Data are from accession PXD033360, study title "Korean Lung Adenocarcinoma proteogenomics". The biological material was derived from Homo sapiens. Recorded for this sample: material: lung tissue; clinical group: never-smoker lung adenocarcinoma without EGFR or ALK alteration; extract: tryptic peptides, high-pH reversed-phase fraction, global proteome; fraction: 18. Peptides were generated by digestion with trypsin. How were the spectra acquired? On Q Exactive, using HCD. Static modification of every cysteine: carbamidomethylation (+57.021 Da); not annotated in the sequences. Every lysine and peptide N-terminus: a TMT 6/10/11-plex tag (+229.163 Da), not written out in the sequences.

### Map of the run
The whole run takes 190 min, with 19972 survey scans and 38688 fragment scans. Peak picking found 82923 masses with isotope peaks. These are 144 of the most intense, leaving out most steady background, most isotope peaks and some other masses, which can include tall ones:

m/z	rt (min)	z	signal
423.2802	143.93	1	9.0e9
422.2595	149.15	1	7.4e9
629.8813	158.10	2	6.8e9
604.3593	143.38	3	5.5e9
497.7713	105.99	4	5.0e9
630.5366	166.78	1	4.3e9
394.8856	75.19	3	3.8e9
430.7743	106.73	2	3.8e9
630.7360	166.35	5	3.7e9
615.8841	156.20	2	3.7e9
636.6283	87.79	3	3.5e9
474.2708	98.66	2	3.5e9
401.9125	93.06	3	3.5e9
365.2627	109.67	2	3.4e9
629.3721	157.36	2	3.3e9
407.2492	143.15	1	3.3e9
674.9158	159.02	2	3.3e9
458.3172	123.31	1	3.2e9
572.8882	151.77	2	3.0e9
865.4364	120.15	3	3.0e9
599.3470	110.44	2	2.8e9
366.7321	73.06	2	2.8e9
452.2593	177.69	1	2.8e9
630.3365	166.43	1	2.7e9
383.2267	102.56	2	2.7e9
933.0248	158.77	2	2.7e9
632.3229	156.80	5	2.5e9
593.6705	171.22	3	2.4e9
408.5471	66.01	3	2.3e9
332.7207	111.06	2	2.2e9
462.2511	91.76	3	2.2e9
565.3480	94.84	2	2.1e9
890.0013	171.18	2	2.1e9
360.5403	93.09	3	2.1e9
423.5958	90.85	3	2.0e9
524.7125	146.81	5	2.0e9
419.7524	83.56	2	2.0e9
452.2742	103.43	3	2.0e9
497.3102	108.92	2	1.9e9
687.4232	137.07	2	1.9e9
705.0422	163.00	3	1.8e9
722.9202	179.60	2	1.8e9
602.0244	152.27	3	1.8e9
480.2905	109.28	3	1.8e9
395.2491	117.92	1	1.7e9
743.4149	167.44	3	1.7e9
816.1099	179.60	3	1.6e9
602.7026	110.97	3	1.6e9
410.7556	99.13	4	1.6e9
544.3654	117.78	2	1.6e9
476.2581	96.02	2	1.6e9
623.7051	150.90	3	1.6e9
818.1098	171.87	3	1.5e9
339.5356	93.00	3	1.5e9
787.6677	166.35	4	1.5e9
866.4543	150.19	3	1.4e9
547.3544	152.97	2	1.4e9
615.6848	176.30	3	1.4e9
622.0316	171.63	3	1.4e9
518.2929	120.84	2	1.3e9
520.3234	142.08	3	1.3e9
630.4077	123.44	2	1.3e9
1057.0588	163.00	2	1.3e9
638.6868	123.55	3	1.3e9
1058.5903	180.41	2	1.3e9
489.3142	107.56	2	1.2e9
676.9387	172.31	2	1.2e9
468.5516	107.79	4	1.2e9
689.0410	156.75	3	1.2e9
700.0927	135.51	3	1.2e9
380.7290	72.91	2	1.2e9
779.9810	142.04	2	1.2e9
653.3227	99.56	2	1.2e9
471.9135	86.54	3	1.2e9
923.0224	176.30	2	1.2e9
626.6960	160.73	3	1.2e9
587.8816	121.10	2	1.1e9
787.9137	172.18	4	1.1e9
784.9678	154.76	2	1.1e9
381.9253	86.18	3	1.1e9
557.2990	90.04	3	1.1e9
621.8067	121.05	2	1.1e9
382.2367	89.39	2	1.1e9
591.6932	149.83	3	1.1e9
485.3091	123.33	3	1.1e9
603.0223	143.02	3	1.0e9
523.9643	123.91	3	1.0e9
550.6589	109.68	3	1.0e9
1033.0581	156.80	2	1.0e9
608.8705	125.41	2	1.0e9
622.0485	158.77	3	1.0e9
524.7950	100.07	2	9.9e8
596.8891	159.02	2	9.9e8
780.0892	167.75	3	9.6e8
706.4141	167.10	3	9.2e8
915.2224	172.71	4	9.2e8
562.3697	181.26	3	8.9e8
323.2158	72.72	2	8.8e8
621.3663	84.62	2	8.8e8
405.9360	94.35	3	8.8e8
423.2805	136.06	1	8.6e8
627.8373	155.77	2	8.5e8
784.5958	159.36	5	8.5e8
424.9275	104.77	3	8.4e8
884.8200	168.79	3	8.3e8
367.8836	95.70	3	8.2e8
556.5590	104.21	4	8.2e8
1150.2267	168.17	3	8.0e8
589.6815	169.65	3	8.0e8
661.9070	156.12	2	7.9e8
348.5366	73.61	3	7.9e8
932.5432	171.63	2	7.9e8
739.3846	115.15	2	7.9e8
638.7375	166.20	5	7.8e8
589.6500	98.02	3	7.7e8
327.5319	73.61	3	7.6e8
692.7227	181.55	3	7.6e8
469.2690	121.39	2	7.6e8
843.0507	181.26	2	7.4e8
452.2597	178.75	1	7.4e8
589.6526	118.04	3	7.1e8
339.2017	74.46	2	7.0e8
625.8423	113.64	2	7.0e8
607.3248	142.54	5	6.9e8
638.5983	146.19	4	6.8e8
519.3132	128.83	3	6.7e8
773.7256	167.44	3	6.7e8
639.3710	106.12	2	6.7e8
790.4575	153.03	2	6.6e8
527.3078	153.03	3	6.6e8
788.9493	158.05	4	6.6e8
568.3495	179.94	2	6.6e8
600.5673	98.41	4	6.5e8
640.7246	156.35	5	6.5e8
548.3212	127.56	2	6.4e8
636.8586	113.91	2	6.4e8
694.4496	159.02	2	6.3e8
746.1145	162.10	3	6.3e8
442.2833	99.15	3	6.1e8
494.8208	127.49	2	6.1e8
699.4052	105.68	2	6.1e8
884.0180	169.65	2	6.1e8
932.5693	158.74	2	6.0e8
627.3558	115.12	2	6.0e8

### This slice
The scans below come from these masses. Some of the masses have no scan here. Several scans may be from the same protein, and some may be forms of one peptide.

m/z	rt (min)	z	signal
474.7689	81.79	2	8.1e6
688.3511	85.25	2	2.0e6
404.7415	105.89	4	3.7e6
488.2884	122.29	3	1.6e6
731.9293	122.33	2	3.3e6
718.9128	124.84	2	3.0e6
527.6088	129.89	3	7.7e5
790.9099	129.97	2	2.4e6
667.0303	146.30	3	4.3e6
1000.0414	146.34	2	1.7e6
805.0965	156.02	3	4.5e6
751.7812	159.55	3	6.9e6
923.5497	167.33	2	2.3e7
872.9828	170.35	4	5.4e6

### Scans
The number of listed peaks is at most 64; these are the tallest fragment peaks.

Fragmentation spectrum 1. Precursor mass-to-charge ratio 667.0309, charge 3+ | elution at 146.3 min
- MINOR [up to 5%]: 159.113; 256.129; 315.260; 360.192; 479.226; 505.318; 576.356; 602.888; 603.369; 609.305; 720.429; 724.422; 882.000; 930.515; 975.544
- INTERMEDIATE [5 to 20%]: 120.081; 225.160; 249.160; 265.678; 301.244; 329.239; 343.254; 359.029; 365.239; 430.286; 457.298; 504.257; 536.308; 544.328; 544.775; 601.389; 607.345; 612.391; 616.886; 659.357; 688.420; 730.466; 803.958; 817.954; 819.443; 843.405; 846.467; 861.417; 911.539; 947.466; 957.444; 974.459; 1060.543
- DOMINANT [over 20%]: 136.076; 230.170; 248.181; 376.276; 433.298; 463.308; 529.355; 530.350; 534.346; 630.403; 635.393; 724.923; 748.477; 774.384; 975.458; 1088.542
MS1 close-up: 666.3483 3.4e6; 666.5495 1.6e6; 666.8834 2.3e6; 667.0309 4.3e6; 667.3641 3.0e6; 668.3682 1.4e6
Annotation:
mz,ion
975.46,b7
463.31,y2
230.17,tag ion
635.39,y4
376.28,y1
136.08,Imm-Y
534.35,y3
774.38,b5
1088.54,b8
748.48,y5
659.36,b4
861.42,b6
457.30,b2
947.47,a7
843.41,b6-H2O
343.25,b1
1060.54,a8
957.44,b7-H2O
911.54,y6
730.47,y5-H2O
544.33,b3
315.26,a1
Rank 1: INSDDSNLYLTASK
Posterior probability: 0.99

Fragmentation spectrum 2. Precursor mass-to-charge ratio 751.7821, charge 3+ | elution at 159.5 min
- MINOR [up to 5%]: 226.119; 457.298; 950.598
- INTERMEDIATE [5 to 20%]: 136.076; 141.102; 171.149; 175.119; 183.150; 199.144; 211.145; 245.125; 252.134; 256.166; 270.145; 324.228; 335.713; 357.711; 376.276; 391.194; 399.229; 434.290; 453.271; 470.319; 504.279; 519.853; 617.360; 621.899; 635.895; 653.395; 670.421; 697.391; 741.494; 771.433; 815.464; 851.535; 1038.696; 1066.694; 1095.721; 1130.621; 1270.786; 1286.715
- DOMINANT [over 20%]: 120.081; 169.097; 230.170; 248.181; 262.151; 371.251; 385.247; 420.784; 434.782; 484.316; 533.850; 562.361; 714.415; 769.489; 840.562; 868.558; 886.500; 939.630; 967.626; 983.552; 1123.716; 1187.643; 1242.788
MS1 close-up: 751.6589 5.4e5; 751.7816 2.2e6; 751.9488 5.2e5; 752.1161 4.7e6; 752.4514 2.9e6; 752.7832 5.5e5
Annotation:
mz,ion
983.55,y9
434.78,b6++
484.32,b7++
714.42,y6
562.36,b9++
120.08,Imm-F
385.25,b5++
230.17,tag ion
868.56,b6
262.15,y2
1123.72,b9
1187.64,y11
769.49,b5
1242.79,a10
967.63,b7
169.10,int PA
533.85,b8++
886.50,y8
939.63,a7
840.56,a6
270.15,int PAT
175.12,y1
815.46,y7
335.71,b4++
741.49,a5
504.28,y4
183.15,int PI-CO
1286.72,y12
141.10,int PA-CO
211.15,int PI
1038.70,a8
617.36,y5
851.54,b6-NH3
653.40,b4-NH3
1270.79,b10
245.13,y2-NH3
1095.72,a9
199.14,int VV
697.39,y6-NH3
324.23,int PII
635.90,b10++
252.13,int PAT-H2O
171.15,int VV-CO
357.71,y6++
1130.62,y10
453.27,int PIIE
399.23,y7-H2O++
391.19,y3
670.42,b4
256.17,int GVV
1066.69,b8
950.60,b7-NH3
Rank 1: RNIGVVVVGFPATPIIESR
Posterior probability: 0.99

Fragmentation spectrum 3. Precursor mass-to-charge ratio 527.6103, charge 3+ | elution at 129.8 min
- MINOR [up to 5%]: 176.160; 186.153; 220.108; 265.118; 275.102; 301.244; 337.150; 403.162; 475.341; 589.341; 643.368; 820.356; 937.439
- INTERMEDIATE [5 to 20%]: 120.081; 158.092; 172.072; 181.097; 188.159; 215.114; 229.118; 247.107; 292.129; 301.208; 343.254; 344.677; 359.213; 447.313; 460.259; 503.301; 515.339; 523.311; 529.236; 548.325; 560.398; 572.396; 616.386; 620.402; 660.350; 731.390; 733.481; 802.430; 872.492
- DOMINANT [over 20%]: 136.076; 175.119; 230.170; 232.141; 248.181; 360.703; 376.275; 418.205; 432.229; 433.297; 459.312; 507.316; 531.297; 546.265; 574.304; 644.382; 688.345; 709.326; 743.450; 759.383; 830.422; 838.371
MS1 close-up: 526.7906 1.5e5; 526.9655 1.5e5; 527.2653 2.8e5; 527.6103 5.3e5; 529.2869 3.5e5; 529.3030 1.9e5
Annotation:
mz,ion
644.38,b4
432.23,b2
531.30,b3
230.17,tag ion
136.08,Imm-Y
709.33,y6
418.21,y4
232.14,y2
743.45,b5
838.37,y7
175.12,y1
546.27,y5
529.24,y5-NH3
872.49,b6
158.09,y1-NH3
616.39,a4
181.10,y3++
215.11,y2-NH3
292.13,int YQ
503.30,a3
229.12,int VE
820.36,y7-H2O
937.44,y8
Rank 1: SDVLVEYQGEGR
Posterior probability: 0.99

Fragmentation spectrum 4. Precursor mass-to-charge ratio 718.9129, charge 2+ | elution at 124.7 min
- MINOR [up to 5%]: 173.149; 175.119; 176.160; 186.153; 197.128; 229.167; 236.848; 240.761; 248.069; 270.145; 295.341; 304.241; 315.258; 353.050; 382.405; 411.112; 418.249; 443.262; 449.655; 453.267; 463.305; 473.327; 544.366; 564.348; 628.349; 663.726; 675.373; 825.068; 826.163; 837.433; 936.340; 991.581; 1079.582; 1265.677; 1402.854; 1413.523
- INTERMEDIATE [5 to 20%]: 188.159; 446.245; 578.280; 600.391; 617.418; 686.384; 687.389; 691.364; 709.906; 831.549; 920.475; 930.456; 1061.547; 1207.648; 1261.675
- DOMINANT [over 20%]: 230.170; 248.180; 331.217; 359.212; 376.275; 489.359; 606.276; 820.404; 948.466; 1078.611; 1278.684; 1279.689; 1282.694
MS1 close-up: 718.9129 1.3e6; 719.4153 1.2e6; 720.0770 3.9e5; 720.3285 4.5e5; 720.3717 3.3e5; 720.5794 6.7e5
Annotation:
mz,ion
230.17,tag ion
376.28,y1
359.21,b1
606.28,b3
948.47,b6
489.36,y2
331.22,a1
1078.61,y7
820.40,b5
578.28,a3
446.25,b2
617.42,y3
1061.55,b7
709.91,precursor-H2O++
920.48,a6
831.55,y5
930.46,b6-H2O
600.39,y3-NH3
418.25,a2
991.58,y6
248.07,int SC
Rank 1: ESCITQLK
Posterior probability: 0.99

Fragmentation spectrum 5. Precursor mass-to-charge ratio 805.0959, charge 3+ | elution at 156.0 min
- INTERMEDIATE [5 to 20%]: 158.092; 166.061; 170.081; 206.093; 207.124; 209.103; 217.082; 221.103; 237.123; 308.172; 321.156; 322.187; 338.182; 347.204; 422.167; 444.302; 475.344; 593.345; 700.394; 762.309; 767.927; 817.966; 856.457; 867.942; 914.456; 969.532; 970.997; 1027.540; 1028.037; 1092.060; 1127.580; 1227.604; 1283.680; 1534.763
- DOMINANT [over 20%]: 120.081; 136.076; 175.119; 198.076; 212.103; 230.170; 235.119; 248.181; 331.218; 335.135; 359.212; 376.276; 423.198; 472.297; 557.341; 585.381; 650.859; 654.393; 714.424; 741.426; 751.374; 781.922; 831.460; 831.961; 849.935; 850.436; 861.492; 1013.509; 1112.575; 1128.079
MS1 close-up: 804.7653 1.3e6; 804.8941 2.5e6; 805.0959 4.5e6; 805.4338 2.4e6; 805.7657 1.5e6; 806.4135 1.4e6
Annotation:
mz,ion
714.42,b4
175.12,y1
230.17,tag ion
120.08,Imm-F
751.37,y6
850.44,y7
861.49,b5
781.92,b11++
359.21,b1
831.96,b12++ isotope
136.08,Imm-Y
849.94,y14++
331.22,a1
1112.58,y9
831.46,b12++
472.30,b2
585.38,b3
1013.51,y8
212.10,int PN
650.86,b9++
1028.04,y17++ isotope
158.09,y1-NH3
1227.60,y10
1283.68,b9-NH3
593.35,b8++
700.39,b10++
321.16,y2-NH3
444.30,a2
971.00,y16++
914.46,y15++
338.18,y2
1027.54,y17++
1534.76,y13-NH3
Rank 1: EILEFPARDVYVPNTTYR picked at isotope +1
Posterior probability: 0.99

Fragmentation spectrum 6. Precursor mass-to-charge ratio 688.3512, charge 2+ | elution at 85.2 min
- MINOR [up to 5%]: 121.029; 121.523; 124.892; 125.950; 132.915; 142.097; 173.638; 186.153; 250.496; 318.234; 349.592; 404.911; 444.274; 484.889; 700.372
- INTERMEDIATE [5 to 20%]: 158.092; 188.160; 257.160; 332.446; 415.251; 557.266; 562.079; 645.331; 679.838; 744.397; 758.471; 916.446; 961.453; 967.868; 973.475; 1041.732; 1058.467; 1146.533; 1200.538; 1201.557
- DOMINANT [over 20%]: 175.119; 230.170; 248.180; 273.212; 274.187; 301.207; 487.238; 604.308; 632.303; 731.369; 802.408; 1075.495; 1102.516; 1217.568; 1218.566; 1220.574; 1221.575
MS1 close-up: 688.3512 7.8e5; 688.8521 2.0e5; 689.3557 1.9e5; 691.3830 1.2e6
Annotation:
mz,ion
274.19,y2
230.17,tag ion
175.12,y1
632.30,b4
1102.52,b9
731.37,b5
802.41,b6
301.21,b1
273.21,a1
1075.50,y10
604.31,a4
916.45,b7
158.09,y1-NH3
257.16,y2-NH3
1058.47,y10-NH3
744.40,y7
973.48,b8
679.84,precursor-NH3++
961.45,y9
645.33,y6
557.27,y5-NH3
415.25,b2
444.27,a3
Rank 1: ANGCVANGEVR
Posterior probability: 0.99

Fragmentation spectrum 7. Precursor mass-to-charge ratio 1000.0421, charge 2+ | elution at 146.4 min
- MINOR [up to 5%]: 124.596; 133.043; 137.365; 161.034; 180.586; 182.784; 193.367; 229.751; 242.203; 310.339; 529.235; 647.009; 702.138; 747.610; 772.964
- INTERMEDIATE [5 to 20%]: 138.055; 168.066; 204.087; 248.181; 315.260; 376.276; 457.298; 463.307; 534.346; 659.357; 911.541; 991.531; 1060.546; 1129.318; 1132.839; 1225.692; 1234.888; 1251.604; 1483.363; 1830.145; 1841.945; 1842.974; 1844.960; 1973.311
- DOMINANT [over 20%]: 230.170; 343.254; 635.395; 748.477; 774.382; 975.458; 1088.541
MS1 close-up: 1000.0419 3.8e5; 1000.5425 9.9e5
Same neutral mass as scan 1, in a different charge state and at about the same time. The peaks in common include scan 1's b7, b8, y1, y2, y3, y4, y5 and y6.
Annotation:
mz,ion
230.17,tag ion
635.40,y4
343.25,b1
975.46,b7
748.48,y5
774.38,b5
1088.54,b8
463.31,y2
659.36,b4
911.54,y6
376.28,y1
534.35,y3
457.30,b2
1251.60,b9
315.26,a1
991.53,precursor-NH3++
1060.55,a8
1225.69,y9
Rank 1: INSDDSNLYLTASK
Posterior probability: 0.99

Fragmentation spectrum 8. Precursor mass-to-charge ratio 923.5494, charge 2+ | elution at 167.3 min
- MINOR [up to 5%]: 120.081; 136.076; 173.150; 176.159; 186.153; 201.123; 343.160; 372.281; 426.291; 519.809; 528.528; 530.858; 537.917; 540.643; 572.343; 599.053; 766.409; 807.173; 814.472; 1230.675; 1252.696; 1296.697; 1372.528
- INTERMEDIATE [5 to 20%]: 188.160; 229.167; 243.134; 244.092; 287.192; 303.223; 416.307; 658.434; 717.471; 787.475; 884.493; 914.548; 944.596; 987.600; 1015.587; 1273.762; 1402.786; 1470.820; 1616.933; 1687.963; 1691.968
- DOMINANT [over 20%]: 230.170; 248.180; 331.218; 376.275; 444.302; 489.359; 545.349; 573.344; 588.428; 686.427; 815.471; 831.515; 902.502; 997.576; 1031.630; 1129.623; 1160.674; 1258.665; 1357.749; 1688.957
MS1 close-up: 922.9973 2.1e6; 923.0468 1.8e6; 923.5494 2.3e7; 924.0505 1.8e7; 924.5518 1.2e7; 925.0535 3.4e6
Annotation:
mz,ion
573.34,b3
230.17,tag ion
376.28,y1
489.36,y2
331.22,b1
815.47,b5
686.43,b4
902.50,b6
444.30,b2
1258.67,b9
1160.67,y8
1031.63,y7
588.43,y3
1129.62,b8
545.35,a3
831.52,y5
1357.75,b10
997.58,b7-H2O
1015.59,b7
416.31,a2
944.60,y6
1470.82,b11
303.22,a1
884.49,b6-H2O
1273.76,y9
658.43,a4
717.47,y4
787.48,a5
1402.79,y10
914.55,precursor-H2O++
243.13,int IE
244.09,int NE
1230.68,a9
426.29,b2-H2O
201.12,int SL
343.16,int NEV
Rank 1: TIEIESLNEVLK
Posterior probability: 0.99

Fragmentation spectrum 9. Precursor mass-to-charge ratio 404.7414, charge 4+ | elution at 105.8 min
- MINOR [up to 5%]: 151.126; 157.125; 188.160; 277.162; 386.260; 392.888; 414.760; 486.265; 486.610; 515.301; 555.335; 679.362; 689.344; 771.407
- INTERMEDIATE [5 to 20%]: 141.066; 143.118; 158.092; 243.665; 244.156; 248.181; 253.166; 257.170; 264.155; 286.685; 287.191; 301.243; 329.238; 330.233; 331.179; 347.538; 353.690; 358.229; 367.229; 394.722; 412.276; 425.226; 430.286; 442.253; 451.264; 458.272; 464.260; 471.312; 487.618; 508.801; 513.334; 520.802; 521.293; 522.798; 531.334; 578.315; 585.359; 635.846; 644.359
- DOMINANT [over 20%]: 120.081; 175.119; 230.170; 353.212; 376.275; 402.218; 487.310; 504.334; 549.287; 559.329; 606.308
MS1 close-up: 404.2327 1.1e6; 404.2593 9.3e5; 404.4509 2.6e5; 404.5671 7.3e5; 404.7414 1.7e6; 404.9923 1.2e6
Annotation:
mz,ion
230.17,tag ion
353.21,y8+++
175.12,y1
559.33,b3
329.24,b1
430.29,b2
520.80,y8-NH3++
522.80,b7++
394.72,y6++
286.69,y4++
531.33,a3
301.24,a1
158.09,y1-NH3
458.27,b6++
442.25,y3-NH3
464.26,y7-NH3++
635.85,y10-NH3++
412.28,b2-H2O
644.36,y10++
771.41,y6-NH3
555.34,y4-NH3
486.27,int ELRS
414.76,b5++
Rank 1: VTELRSELQRR
Posterior probability: 0.99

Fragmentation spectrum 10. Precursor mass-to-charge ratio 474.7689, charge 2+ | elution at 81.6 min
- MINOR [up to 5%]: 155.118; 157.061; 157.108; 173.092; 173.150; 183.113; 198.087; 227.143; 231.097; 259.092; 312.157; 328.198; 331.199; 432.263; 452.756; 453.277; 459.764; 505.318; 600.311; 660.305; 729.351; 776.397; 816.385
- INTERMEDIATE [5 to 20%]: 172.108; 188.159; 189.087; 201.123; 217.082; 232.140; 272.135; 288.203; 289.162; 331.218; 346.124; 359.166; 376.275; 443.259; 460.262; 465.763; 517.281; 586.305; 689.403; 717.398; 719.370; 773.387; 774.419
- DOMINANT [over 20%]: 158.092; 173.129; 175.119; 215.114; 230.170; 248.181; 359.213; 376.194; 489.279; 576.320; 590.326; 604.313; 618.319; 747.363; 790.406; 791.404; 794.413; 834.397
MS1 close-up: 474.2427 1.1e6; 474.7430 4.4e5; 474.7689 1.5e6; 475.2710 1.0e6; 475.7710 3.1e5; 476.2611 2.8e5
Annotation:
mz,ion
604.31,b4
175.12,y1
230.17,tag ion
489.28,y5
158.09,y1-NH3
590.33,y6
215.11,y2-NH3
359.21,b1
576.32,a4
173.13,int SL-CO
517.28,b3
689.40,a5
586.31,b4-H2O
774.42,b6
201.12,int SL
331.22,a1
465.76,precursor-H2O++
717.40,b5
460.26,b2
232.14,y2
328.20,y3-NH3
157.11,y1-H2O
183.11,int SL-H2O
Rank 1: ETGSLGR
Posterior probability: 0.99

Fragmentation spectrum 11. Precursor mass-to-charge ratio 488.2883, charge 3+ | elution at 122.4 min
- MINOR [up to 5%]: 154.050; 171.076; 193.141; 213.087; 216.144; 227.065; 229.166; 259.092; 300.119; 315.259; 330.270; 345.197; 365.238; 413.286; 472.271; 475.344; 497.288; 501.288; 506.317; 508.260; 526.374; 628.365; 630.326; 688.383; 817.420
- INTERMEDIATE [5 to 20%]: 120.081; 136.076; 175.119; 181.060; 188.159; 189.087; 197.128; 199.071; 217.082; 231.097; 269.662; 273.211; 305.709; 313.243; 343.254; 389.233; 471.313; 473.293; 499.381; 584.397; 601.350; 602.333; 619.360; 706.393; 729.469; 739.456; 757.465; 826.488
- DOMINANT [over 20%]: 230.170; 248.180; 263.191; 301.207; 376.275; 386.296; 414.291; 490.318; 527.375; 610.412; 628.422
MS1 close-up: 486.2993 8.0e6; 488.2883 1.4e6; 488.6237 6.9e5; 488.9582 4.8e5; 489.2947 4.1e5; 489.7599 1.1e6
Annotation:
mz,ion
230.17,tag ion
414.29,b2
376.28,y1
490.32,y2
527.38,b3
301.21,b1
610.41,b4-H2O
628.42,b4
386.30,a2
706.39,y4
757.47,b5
473.29,y2-NH3
619.36,y3
189.09,int ES-CO
826.49,b6-H2O
273.21,a1
601.35,y3-H2O
199.07,int ES-H2O
499.38,a3
217.08,int ES
231.10,int TE
739.46,b5-H2O
729.47,a5
602.33,y3-NH3
213.09,int TE-H2O
817.42,y5-H2O
688.38,y4-H2O
Rank 1: AILTESENK
Posterior probability: 0.99

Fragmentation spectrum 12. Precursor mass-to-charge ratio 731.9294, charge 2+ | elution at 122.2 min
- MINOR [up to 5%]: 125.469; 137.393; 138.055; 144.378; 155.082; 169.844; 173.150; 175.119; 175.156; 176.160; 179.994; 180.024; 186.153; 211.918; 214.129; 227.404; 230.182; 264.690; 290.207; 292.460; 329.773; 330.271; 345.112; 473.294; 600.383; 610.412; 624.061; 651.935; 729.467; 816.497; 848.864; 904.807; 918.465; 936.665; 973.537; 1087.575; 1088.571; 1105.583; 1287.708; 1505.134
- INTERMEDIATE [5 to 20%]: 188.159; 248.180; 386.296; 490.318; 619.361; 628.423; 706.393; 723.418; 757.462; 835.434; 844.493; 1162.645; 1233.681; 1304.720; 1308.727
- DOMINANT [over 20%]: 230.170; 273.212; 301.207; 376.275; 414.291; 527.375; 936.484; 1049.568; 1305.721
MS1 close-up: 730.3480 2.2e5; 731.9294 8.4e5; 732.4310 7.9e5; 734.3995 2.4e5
Same neutral mass as scan 11, at another charge and at about the same time. The peaks in common include that scan's b2, b3, b4, b5, y1, y2, y3 and y4.
Annotation:
mz,ion
230.17,tag ion
301.21,b1
414.29,b2
527.38,b3
936.48,y6
1049.57,y7
376.28,y1
273.21,a1
706.39,y4
490.32,y2
386.30,a2
835.43,y5
757.46,b5
628.42,b4
1162.65,y8
723.42,precursor-NH3++
619.36,y3
844.49,b6
973.54,b7
1088.57,b8 isotope
473.29,y2-NH3
918.47,y6-H2O
1087.58,b8
729.47,a5
610.41,b4-H2O
816.50,a6
Rank 1: AILTESENK
Posterior probability: 0.99

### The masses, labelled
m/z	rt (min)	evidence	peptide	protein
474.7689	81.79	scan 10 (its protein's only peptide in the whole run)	ETGSLGR	SLC35A1 (rests on one peptide)
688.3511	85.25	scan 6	ANGCVANGEVR	SPTLC2
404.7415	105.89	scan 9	VTELRSELQRR	HNRNPUL2
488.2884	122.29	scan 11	AILTESENK	GOLGA4
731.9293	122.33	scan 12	AILTESENK	GOLGA4
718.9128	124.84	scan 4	ESCITQLK	GOLGA4
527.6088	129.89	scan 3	SDVLVEYQGEGR	GNS
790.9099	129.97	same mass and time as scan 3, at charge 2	SDVLVEYQGEGR	GNS
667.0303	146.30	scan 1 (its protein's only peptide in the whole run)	INSDDSNLYLTASK	RAB34 (rests on one peptide)
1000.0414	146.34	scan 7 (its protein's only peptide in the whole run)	INSDDSNLYLTASK	RAB34 (rests on one peptide)
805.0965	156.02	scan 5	EILEFPARDVYVPNTTYR picked at isotope +1	DOCK7
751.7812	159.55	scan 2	RNIGVVVVGFPATPIIESR	SPTLC2
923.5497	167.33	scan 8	TIEIESLNEVLK	GOLGA4
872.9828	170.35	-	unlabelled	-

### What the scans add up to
- Scans 2 and 6: 2 peptides of Serine palmitoyltransferase 2 (SPTLC2, O15270). These scans cover residues 16-26 and 489-507 of its 562 residues.
- Scans 4, 8, 11 and 12: 3 peptides of Golgin subfamily A member 4 (GOLGA4, Q13439). These scans cover residues 546-554, 1338-1345 and 1538-1549 of its 2230 residues.